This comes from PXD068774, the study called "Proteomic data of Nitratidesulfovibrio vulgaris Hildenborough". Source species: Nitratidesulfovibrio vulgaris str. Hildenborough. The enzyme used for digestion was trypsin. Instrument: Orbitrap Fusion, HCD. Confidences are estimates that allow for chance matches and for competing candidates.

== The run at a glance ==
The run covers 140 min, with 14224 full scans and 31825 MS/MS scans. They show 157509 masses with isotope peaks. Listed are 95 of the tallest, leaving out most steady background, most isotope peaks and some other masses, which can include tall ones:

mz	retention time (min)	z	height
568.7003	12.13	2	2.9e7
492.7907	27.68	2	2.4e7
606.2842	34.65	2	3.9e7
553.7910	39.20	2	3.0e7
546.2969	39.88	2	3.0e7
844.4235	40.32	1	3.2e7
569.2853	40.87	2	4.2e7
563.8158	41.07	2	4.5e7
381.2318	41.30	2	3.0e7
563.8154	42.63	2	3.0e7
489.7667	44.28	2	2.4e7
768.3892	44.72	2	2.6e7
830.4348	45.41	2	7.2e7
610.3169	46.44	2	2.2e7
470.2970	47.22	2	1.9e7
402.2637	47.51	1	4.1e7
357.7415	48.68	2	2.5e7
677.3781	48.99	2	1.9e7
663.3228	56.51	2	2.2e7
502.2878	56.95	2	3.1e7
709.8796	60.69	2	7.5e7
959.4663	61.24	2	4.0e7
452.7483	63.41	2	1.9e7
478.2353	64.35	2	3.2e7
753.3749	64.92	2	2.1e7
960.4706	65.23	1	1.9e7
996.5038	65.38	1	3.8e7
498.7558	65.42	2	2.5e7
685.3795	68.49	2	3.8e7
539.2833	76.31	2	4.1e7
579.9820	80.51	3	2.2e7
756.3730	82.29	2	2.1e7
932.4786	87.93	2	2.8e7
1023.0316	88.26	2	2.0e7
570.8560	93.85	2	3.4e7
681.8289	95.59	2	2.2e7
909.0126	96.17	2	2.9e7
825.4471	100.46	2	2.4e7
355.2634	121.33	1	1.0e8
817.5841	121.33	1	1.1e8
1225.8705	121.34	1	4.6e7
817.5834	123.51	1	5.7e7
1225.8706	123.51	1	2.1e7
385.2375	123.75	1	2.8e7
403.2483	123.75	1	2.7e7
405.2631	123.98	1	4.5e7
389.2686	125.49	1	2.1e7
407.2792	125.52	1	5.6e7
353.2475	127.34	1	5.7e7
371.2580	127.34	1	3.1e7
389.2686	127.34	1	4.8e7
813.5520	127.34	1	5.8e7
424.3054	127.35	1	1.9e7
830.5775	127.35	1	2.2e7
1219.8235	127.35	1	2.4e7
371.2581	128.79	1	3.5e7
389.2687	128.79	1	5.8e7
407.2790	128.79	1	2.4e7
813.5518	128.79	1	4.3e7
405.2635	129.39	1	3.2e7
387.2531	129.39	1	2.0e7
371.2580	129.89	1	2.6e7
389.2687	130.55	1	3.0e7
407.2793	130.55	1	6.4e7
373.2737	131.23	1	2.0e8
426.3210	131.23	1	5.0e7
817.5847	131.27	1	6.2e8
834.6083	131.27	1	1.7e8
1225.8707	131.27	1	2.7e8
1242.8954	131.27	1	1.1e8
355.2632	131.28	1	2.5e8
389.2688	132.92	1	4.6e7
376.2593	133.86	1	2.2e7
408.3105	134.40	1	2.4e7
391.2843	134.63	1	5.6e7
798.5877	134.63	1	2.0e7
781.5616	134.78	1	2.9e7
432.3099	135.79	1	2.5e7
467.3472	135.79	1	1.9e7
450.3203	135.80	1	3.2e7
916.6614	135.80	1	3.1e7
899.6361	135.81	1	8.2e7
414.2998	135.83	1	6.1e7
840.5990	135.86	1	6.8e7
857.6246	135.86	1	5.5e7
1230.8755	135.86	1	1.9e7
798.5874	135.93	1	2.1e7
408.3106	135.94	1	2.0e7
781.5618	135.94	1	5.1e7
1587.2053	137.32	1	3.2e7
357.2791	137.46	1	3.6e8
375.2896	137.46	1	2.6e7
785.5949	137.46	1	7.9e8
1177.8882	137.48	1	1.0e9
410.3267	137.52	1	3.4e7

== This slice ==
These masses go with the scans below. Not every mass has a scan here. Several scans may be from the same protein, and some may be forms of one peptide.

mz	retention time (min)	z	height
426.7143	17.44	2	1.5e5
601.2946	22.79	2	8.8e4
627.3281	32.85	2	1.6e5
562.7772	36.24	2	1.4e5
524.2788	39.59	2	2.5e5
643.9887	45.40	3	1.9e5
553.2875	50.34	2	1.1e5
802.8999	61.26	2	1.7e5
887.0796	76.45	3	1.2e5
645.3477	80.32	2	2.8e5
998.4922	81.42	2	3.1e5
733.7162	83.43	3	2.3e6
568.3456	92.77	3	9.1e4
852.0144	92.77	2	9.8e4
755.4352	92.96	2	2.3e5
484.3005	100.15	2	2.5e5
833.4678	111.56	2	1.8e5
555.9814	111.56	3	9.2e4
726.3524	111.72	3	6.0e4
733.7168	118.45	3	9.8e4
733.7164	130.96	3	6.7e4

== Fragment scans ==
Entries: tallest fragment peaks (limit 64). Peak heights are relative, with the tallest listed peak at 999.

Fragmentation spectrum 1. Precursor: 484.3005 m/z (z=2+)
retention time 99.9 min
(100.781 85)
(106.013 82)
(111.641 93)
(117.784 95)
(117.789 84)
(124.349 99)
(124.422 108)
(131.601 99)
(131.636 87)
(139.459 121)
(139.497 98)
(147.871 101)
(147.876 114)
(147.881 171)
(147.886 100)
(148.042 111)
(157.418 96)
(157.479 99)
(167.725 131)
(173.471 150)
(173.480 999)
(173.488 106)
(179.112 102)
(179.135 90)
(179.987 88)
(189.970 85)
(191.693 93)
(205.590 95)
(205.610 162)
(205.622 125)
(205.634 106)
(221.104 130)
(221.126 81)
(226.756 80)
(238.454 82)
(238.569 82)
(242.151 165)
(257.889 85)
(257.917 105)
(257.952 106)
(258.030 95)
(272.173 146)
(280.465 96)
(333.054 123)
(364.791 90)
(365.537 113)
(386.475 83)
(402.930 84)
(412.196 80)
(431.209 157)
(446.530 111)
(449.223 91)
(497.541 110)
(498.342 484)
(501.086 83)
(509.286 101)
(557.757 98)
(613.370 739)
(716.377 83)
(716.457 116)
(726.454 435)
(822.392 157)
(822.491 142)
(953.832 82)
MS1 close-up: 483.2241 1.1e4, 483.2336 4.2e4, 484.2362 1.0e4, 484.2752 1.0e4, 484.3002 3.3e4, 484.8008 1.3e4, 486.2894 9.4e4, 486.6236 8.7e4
Shortlist:
1. AGLLDLIPR (confidence 99%)
Protein: Spermatogenesis-associated protein 20-like TRX domain-containing protein (DVU_0725, Q72E54)
Peaks accounted for: y2 272.17; y4 498.34; y5 613.37; y6 726.45; b3 242.15

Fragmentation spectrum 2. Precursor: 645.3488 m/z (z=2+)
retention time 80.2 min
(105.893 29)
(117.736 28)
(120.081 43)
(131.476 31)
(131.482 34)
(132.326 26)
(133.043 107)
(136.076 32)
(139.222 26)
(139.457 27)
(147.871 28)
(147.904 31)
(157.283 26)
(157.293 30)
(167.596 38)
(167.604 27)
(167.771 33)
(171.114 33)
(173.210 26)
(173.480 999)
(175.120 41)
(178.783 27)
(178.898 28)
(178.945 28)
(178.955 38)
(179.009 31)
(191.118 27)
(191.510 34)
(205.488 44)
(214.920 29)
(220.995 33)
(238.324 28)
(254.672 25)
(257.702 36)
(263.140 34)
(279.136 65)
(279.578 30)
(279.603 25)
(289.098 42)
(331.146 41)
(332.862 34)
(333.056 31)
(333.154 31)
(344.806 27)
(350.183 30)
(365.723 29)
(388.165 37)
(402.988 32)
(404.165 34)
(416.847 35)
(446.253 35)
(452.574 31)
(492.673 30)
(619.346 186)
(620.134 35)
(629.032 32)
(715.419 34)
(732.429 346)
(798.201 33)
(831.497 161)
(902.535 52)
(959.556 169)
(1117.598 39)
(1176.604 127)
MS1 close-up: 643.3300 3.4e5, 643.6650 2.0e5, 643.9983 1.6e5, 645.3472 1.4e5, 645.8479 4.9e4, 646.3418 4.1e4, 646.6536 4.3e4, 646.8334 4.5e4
Shortlist:
1. LGC(cam)GAVLTELTR (confidence 99%)
Protein: tRNA pseudouridine synthase B (truB, Q72ER4)
Peaks accounted for: y1 175.12; y5 619.35; y6 732.43; y7 831.50; y8 902.54; y9 959.56; y11 1176.60; b2 171.11; b3 331.15; b4 388.17; int. C(cam)GA 289.10; C(cam) immonium 133.04

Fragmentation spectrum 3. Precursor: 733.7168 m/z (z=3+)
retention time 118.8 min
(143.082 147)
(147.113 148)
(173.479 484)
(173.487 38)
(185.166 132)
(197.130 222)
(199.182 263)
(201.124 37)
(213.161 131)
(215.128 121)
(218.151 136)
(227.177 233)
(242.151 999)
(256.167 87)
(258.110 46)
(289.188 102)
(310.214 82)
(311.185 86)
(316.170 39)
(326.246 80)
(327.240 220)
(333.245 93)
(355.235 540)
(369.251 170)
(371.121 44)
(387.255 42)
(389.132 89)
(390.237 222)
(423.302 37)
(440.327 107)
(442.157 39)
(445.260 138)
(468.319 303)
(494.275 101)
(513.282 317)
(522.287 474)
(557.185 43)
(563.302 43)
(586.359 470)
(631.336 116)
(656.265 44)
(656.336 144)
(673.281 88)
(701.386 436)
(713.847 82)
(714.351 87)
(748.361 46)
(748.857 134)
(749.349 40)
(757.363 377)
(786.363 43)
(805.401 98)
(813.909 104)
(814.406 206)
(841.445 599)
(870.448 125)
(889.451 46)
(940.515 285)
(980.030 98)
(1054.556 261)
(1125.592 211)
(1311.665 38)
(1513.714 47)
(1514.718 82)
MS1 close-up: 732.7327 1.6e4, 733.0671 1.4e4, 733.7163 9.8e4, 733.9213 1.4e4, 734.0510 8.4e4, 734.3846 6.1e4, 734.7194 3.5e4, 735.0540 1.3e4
Shortlist: no confident match

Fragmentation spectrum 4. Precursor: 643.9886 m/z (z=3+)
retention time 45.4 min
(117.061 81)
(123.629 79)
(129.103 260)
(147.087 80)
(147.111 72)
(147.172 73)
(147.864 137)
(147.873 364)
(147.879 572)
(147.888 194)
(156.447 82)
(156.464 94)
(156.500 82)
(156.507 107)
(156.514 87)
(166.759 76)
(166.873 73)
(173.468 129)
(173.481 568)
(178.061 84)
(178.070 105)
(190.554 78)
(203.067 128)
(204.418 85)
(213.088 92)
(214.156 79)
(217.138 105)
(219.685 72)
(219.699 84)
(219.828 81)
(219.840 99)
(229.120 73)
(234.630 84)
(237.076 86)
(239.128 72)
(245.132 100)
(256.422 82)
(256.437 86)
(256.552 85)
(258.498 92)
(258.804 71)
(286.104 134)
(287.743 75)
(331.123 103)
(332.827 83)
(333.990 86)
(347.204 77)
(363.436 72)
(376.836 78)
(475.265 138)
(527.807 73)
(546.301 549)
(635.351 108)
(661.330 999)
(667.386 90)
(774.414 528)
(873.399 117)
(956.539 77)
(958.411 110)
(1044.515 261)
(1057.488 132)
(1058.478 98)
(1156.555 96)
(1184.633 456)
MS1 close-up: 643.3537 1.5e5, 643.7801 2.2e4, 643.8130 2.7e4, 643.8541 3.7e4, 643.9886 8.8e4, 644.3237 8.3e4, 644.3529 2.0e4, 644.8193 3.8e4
Shortlist:
1. SDTADGAKPDVVIDAQATR (confidence 99%)
Protein: Sec-independent protein translocase protein TatB homolog (tatB, Q72D87)
Peaks accounted for: y3 347.20; y4 475.27; y5 546.30; y6 661.33; y7 774.41; y11 1184.63; b2 203.07; b10 958.41; b11 1057.49; b12 1156.56; b3-H2O 286.10

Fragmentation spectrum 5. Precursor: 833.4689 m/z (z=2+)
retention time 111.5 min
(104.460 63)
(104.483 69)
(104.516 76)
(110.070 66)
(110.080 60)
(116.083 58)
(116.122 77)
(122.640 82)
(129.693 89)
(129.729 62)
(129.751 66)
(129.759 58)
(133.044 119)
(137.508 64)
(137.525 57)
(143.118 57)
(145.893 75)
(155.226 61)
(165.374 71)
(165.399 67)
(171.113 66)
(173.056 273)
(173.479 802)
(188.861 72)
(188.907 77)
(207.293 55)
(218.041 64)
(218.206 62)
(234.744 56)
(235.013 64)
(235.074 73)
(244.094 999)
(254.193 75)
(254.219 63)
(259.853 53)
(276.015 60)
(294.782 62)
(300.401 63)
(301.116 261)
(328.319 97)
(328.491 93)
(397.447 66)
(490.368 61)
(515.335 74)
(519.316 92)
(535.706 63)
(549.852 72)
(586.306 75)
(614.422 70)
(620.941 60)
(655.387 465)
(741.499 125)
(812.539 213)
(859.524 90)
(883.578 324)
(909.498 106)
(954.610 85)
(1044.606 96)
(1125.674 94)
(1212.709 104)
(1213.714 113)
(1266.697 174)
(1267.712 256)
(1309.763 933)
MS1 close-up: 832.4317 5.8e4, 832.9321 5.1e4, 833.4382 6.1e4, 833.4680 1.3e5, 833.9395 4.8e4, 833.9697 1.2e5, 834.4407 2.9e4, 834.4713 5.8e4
Shortlist:
1. DGALPSGNAAALLNLLR (confidence 99%)
Protein: Spermatogenesis-associated protein 20-like TRX domain-containing protein (DVU_0725, Q72E54)
Peaks accounted for: y4 515.34; y6 741.50; y7 812.54; y8 883.58; y9 954.61; y11 1125.67; y12 1212.71; y13 1309.76; y13 2+ 655.39; b2 173.06; b3 244.09; y12 isotope 1213.71

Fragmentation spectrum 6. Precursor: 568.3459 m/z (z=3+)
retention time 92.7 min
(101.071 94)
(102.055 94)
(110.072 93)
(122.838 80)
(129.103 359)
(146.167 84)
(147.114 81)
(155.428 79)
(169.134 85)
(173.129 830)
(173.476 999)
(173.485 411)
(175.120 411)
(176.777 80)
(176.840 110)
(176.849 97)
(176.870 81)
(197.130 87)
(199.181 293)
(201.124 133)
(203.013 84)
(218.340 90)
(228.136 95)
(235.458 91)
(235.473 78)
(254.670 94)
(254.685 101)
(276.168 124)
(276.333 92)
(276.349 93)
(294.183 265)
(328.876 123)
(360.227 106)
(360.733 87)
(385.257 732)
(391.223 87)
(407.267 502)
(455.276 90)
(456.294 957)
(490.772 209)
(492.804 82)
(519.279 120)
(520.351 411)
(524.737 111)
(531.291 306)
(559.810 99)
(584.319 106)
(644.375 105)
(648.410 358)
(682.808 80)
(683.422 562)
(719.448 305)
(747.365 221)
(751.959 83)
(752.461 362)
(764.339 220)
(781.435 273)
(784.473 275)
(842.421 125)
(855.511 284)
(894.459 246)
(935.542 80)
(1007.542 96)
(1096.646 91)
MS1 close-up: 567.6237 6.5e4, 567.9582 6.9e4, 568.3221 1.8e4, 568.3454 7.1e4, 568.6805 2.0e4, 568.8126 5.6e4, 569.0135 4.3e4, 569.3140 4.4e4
Shortlist:
1. SLPPVIIQATNIAPLR (confidence 99%)
Protein: Radical SAM domain protein (DVU_3004, Q726V2)
Peaks accounted for: y1 175.12; y3 385.26; y4 456.29; y6 683.42; y7 784.47; y8 855.51; y10 1096.65; y14 2+ 751.96; b2 201.12; a2 173.13; int. PPV 294.18; int. LPPV 407.27; int. PPVII 520.35; int. PPVIIQ 648.41; Q immonium 101.07

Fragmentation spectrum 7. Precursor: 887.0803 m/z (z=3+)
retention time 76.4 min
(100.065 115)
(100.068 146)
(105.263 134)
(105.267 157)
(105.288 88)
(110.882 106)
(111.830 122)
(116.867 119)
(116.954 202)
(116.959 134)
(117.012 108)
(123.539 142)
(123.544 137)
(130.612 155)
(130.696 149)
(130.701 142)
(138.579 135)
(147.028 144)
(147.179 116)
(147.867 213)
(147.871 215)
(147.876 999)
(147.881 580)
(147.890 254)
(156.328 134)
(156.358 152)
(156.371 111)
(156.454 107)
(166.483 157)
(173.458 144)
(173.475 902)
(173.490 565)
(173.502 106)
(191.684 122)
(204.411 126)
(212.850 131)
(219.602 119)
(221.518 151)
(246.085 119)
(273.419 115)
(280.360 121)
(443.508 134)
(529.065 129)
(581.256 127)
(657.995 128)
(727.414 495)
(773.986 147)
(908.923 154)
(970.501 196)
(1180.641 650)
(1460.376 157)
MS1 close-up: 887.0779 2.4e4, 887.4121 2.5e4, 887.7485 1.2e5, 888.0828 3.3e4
Shortlist:
1. TTAWLC(cam)QDNAC(cam)SAPIQDPAALAER (confidence 60%)
Protein: Spermatogenesis-associated protein 20-like TRX domain-containing protein (DVU_0725, Q72E54), if the peptide is right
Peaks accounted for: y7 727.41; y9 970.50; y11 1180.64

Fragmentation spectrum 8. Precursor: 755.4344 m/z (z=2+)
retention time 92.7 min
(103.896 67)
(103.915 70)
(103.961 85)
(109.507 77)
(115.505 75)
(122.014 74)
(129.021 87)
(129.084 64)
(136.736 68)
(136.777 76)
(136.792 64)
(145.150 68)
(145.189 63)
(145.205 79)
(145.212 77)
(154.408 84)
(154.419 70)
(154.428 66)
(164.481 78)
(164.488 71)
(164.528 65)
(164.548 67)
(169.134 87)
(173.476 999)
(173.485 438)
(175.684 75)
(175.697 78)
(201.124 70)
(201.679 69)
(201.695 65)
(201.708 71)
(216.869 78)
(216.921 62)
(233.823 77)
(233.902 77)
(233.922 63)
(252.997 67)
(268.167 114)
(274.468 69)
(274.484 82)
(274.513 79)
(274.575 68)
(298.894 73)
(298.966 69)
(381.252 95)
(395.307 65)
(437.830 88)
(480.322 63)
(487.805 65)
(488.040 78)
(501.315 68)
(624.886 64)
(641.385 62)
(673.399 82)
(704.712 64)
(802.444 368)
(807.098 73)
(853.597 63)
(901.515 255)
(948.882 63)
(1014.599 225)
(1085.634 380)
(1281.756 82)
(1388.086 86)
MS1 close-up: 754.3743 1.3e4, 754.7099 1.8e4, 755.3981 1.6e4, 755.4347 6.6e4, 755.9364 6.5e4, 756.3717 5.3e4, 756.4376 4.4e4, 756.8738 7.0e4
Shortlist:
1. EVPVALVETAIVGGR (confidence 98%)
Protein: tRNA pseudouridine synthase B (truB, Q72ER4)
Peaks accounted for: y5 501.32; y7 673.40; y8 802.44; y9 901.52; y10 1014.60; y11 1085.63; y13 1281.76; y13 2+ 641.39; a2 201.12; int. PVA 268.17; int. PVAL 381.25; int. PVALV 480.32

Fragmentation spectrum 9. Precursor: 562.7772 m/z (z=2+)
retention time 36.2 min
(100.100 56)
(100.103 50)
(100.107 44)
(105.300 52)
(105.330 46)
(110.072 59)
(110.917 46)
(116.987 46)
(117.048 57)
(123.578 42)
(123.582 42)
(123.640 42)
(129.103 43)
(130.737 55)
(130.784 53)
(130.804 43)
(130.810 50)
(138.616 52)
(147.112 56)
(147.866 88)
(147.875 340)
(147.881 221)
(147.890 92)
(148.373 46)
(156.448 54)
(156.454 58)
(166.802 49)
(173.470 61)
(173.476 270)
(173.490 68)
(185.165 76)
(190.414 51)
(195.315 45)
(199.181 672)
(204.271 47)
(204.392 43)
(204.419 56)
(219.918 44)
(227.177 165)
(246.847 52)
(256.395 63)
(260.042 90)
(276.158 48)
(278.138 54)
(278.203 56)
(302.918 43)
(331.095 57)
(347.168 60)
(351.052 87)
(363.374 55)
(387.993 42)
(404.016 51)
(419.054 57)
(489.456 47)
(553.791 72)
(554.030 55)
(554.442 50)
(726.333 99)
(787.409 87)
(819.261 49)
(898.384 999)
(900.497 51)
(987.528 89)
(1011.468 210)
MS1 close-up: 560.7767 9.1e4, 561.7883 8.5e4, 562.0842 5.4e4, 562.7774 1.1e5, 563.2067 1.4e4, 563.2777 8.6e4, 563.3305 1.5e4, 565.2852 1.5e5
Shortlist:
1. LLGDASYEEK (confidence 99%)
Protein: Spermatogenesis-associated protein 20-like TRX domain-containing protein (DVU_0725, Q72E54)
Peaks accounted for: y1 147.11; y2 276.16; y6 726.33; y8 898.38; y9 1011.47; b2 227.18; y1-H2O 129.10; a2 199.18

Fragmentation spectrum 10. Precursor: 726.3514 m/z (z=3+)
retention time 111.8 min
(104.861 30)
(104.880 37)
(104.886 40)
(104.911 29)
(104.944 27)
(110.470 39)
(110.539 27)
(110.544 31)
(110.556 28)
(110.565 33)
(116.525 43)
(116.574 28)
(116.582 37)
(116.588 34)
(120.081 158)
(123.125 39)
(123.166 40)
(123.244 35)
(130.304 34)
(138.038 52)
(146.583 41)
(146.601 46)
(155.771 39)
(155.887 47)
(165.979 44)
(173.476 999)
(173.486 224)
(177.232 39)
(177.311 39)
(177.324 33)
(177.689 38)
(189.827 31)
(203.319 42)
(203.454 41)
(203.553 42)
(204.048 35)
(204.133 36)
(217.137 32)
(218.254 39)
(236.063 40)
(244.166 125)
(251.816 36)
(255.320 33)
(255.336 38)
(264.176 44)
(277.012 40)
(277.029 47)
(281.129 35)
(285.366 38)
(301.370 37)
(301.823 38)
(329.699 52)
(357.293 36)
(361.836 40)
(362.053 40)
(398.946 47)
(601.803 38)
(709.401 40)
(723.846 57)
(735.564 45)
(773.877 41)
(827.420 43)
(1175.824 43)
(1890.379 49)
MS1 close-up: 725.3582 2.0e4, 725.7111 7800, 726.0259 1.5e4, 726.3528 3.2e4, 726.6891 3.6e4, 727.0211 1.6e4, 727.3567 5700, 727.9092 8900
Shortlist:
1. AAFNDLVANFDTAHGGFGGAPK (confidence 60%)
Protein: Spermatogenesis-associated protein 20-like TRX domain-containing protein (DVU_0725, Q72E54), if the peptide is right
Peaks accounted for: y2 244.17; y9 827.42; y15 2+ 723.85; F immonium 120.08

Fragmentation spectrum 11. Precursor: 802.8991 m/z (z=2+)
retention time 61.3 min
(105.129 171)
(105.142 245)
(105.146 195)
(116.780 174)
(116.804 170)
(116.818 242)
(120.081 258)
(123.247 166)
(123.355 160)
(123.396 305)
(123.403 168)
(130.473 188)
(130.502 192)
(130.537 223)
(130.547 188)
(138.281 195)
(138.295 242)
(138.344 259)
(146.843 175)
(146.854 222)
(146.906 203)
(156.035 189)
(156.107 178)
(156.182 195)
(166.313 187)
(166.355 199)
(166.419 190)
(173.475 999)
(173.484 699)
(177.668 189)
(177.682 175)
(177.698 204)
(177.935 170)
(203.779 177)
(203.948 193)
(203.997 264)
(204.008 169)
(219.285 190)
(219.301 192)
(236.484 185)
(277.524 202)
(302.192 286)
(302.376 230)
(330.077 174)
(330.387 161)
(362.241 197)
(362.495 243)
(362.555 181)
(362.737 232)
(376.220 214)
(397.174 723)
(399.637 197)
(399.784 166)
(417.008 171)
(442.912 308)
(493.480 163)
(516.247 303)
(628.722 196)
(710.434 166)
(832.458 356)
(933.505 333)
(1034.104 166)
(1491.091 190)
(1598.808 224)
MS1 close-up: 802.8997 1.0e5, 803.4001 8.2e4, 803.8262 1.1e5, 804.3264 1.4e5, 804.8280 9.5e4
Shortlist:
1. (pyro)-QLDGFQTGSQIATQK (confidence 90%)
Protein: Type III secretion system protein, IpaC family, putative (DVUA0111, Q72WH8)
Peaks accounted for: y3 376.22; y8 832.46; y9 933.51; b4 397.17; F immonium 120.08

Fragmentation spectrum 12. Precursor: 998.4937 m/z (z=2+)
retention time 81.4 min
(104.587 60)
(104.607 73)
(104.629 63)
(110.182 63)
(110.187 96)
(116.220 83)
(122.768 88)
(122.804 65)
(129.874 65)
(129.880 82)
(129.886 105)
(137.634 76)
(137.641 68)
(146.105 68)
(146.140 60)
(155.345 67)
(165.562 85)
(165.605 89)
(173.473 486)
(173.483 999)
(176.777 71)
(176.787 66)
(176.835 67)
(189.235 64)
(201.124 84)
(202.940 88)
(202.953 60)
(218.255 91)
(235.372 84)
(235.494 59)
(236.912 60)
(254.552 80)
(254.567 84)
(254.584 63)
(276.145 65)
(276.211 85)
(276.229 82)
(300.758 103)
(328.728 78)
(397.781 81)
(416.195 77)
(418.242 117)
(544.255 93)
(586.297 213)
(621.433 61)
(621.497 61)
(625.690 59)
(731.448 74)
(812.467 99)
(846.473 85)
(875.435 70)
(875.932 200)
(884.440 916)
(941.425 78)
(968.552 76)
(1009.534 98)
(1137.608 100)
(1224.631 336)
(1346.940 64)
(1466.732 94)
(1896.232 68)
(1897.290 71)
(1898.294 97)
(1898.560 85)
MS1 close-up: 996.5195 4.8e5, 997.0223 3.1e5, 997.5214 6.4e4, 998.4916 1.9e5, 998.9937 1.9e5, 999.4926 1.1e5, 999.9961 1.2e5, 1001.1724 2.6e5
Shortlist:
1. DIPGFNQSQYDTLVATAR (confidence 90%)
Protein: Type III secretion system protein, IpaC family, putative (DVUA0111, Q72WH8)
Peaks accounted for: y4 418.24; y7 731.45; y8 846.47; y9 1009.53; y10 1137.61; y11 1224.63; y13 1466.73; y16 2+ 884.44; y16-H2O 2+ 875.44; y16-NH3 2+ 875.93; a2 201.12; int. PGFN 416.20; int. PGFNQ 544.26

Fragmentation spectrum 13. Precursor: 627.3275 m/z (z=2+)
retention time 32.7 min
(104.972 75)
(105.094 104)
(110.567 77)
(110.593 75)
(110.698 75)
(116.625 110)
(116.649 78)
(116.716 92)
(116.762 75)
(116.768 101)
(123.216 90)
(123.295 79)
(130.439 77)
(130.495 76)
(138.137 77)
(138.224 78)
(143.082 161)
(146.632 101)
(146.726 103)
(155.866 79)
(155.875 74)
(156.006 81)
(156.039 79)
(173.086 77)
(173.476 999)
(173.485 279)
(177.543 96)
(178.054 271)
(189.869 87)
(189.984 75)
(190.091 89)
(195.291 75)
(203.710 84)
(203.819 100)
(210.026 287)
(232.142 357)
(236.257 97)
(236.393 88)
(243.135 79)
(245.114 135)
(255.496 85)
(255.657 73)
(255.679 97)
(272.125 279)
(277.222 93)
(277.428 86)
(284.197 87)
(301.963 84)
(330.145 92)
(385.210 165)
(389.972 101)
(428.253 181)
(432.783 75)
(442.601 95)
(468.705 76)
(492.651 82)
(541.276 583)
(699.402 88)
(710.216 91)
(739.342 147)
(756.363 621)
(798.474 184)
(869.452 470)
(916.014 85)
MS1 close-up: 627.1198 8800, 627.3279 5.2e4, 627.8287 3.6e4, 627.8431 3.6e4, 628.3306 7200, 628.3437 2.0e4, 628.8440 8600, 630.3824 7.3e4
Shortlist:
1. AAELLQSPPDGR (confidence 99%)
Protein: Spermatogenesis-associated protein 20-like TRX domain-containing protein (DVU_0725, Q72E54)
Peaks accounted for: y2 232.14; y5 541.28; y7 756.36; y8 869.45; b2 143.08; b3 272.13; b4 385.21; y3-NH3 330.15; y7-NH3 739.34

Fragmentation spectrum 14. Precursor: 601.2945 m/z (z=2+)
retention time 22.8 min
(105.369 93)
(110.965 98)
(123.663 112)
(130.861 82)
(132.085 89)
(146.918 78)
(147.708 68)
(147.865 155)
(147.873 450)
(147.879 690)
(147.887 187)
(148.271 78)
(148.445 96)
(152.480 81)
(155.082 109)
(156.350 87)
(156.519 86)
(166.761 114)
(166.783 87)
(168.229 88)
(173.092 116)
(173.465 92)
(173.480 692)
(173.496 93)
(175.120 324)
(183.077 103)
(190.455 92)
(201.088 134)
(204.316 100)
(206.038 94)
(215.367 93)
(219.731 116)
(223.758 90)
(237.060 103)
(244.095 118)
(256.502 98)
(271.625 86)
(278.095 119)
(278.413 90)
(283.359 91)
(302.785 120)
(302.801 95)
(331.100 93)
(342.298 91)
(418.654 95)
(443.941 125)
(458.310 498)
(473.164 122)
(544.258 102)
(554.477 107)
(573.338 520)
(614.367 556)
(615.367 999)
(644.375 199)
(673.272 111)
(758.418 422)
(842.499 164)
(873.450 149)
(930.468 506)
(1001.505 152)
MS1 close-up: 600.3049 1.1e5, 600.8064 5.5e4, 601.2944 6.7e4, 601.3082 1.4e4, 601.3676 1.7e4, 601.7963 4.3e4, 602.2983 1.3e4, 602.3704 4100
Shortlist:
1. EAAGDNADLAVR (confidence 99%)
Protein: Spermatogenesis-associated protein 20-like TRX domain-containing protein (DVU_0725, Q72E54)
Peaks accounted for: y1 175.12; y4 458.31; y5 573.34; y6 644.38; y7 758.42; y8 873.45; y9 930.47; y10 1001.51; b2 201.09; b2-H2O 183.08; a2 173.09; int. AGD 244.10

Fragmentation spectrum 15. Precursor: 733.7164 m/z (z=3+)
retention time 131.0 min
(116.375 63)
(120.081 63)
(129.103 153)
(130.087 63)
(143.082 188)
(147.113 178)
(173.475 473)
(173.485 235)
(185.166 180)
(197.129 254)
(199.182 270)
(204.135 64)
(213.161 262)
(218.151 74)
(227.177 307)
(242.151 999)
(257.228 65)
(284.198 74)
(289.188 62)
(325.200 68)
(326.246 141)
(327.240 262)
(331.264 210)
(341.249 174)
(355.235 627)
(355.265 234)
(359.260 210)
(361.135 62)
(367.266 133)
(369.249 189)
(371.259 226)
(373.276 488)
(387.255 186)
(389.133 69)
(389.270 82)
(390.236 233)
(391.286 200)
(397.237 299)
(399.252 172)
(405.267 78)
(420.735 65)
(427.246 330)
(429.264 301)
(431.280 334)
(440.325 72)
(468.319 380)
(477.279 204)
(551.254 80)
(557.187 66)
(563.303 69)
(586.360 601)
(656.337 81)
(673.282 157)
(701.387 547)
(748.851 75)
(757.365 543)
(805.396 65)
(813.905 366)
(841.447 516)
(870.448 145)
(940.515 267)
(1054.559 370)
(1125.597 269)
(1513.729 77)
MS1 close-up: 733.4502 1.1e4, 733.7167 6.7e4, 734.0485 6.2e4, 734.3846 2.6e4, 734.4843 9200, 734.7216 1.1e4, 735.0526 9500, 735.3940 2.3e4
Shortlist: no confident match

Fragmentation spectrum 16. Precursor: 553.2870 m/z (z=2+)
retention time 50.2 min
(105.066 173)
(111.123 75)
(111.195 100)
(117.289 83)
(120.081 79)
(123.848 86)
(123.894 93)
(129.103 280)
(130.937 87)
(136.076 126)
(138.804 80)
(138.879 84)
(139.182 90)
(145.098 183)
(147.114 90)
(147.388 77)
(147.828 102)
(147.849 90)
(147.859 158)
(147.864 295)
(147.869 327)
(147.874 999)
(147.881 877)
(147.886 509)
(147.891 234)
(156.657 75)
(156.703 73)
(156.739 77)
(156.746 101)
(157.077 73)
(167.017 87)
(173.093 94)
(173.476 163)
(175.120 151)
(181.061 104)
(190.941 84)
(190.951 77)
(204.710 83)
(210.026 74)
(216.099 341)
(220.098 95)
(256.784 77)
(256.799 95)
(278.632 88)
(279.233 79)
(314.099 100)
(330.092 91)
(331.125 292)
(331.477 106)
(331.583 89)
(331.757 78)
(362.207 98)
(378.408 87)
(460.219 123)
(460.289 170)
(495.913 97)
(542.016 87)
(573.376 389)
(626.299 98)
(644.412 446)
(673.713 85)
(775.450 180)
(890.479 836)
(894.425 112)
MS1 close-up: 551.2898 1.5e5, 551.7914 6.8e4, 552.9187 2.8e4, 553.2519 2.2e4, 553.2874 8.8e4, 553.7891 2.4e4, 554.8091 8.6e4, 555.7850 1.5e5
Shortlist:
1. SQDMALATLR (confidence 99%)
Protein: Spermatogenesis-associated protein 20-like TRX domain-containing protein (DVU_0725, Q72E54)
Peaks accounted for: y1 175.12; y4 460.29; y5 573.38; y6 644.41; y7 775.45; y8 890.48; b2 216.10; b3 331.13; b3-NH3 314.10

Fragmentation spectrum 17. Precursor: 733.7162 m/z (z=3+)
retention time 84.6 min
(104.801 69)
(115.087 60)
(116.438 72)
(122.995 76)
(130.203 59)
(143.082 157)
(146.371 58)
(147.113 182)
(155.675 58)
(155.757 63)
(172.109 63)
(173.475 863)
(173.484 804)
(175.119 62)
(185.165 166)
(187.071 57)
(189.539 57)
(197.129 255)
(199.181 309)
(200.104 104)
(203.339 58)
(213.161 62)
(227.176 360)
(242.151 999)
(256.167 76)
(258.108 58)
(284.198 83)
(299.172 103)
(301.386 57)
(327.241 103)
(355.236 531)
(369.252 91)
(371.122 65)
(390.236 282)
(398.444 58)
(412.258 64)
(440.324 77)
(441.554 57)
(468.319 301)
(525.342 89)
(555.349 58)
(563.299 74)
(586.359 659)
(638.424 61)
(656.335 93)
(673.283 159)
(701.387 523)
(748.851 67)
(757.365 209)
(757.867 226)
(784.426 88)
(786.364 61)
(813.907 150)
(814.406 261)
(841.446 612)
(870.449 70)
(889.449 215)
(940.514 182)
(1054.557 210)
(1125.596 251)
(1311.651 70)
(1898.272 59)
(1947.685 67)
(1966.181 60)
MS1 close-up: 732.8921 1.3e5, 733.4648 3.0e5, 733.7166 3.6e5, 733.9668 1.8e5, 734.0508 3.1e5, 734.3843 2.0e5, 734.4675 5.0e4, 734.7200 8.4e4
Shortlist: unknown

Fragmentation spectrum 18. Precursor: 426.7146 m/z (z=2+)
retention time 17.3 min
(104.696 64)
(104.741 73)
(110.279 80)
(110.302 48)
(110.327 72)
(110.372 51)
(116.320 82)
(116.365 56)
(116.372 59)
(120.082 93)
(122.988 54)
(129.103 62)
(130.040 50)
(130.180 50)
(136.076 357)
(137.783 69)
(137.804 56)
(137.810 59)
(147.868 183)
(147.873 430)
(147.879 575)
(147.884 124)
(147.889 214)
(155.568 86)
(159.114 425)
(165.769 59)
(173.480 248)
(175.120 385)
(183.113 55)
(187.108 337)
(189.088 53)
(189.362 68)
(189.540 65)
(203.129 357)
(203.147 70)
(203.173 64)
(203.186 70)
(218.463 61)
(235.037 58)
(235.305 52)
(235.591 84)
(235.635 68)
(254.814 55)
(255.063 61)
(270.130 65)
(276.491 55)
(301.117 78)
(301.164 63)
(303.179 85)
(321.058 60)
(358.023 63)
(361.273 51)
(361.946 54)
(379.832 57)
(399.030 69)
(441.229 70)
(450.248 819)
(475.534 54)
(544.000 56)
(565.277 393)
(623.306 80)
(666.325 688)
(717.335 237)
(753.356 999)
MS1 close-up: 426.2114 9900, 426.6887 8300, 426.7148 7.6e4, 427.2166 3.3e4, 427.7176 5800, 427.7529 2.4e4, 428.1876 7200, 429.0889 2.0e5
Shortlist:
1. VSTDFQR (confidence 99%)
Protein: Sec-independent protein translocase protein TatB homolog (tatB, Q72D87)
Peaks accounted for: y1 175.12; y2 303.18; y3 450.25; y4 565.28; y5 666.33; y6 753.36; b2 187.11; a2 159.11; int. ST 189.09; F immonium 120.08

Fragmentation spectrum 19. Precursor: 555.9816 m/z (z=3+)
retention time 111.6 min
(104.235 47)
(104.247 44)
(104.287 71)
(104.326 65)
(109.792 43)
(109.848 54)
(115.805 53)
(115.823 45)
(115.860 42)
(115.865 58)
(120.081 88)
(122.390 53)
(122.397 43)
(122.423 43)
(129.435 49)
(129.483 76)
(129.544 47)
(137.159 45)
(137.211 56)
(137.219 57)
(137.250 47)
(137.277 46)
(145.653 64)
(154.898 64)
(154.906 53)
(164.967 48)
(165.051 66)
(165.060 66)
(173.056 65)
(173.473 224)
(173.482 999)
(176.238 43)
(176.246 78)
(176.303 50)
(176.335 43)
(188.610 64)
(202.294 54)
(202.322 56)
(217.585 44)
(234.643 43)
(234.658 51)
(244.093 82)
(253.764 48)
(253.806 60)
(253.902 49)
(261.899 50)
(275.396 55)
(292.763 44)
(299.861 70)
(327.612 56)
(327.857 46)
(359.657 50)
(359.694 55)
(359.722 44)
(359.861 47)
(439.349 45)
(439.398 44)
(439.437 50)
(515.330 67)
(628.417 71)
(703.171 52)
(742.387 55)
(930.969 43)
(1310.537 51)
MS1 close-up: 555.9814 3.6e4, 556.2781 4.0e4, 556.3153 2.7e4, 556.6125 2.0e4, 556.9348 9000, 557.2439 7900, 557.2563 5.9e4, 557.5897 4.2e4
Same neutral mass as scan 5, in a different charge state and at about the same time. The peaks in common include scan 5's b2, b3 and y4.
Shortlist:
1. DGALPSGNAAALLNLLR (confidence 90%)
Protein: Spermatogenesis-associated protein 20-like TRX domain-containing protein (DVU_0725, Q72E54)
Peaks accounted for: y4 515.33; y5 628.42; b2 173.06; b3 244.09

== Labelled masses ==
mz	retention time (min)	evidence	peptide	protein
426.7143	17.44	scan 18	VSTDFQR	tatB
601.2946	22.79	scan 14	EAAGDNADLAVR	Spermatogenesis-associated protein 20-like TRX domain-containing protein (Q72E54)
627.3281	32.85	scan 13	AAELLQSPPDGR	Spermatogenesis-associated protein 20-like TRX domain-containing protein (Q72E54)
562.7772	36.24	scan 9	LLGDASYEEK	Spermatogenesis-associated protein 20-like TRX domain-containing protein (Q72E54)
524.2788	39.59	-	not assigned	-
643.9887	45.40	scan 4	SDTADGAKPDVVIDAQATR	tatB
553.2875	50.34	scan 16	SQDMALATLR	Spermatogenesis-associated protein 20-like TRX domain-containing protein (Q72E54)
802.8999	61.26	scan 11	(pyro)-QLDGFQTGSQIATQK	Type III secretion system protein, IpaC family, putative (Q72WH8)
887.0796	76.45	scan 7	TTAWLC(cam)QDNAC(cam)SAPIQDPAALAER (uncertain)	Spermatogenesis-associated protein 20-like TRX domain-containing protein (Q72E54), if the peptide is right
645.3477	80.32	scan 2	LGC(cam)GAVLTELTR	truB
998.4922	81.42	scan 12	DIPGFNQSQYDTLVATAR	Type III secretion system protein, IpaC family, putative (Q72WH8)
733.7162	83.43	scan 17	not assigned	-
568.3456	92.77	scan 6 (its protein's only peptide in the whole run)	SLPPVIIQATNIAPLR	Radical SAM domain protein (Q726V2) (rests on one peptide)
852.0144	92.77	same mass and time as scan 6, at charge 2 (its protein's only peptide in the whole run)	SLPPVIIQATNIAPLR	Radical SAM domain protein (Q726V2) (rests on one peptide)
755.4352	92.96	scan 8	EVPVALVETAIVGGR	truB
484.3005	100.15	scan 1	AGLLDLIPR	Spermatogenesis-associated protein 20-like TRX domain-containing protein (Q72E54)
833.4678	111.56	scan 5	DGALPSGNAAALLNLLR	Spermatogenesis-associated protein 20-like TRX domain-containing protein (Q72E54)
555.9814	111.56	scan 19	DGALPSGNAAALLNLLR	Spermatogenesis-associated protein 20-like TRX domain-containing protein (Q72E54)
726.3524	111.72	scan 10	AAFNDLVANFDTAHGGFGGAPK (uncertain)	Spermatogenesis-associated protein 20-like TRX domain-containing protein (Q72E54), if the peptide is right
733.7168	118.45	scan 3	not assigned	-
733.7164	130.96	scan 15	not assigned	-

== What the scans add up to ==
- Scans 1, 5, 9, 13, 14, 16 and 19: 6 peptides of Spermatogenesis-associated protein 20-like TRX domain-containing protein (DVU_0725, Q72E54). These scans cover residues 143-151, 178-189, 241-250, 357-368, 564-580 and 584-593 of its 715 residues. Scans 7 and 10 may belong here too.
- Scans 2 and 8: 2 peptides of tRNA pseudouridine synthase B (truB, Q72ER4). These scans cover residues 186-197 and 279-293 of its 304 residues.
- Scans 4 and 18: 2 peptides of Sec-independent protein translocase protein TatB homolog (tatB, Q72D87). These scans cover residues 42-48 and 92-110 of its 122 residues.
- Scans 11 and 12: 2 peptides of Type III secretion system protein, IpaC family, putative (DVUA0111, Q72WH8). These scans cover residues 30-47 and 180-194 of its 298 residues.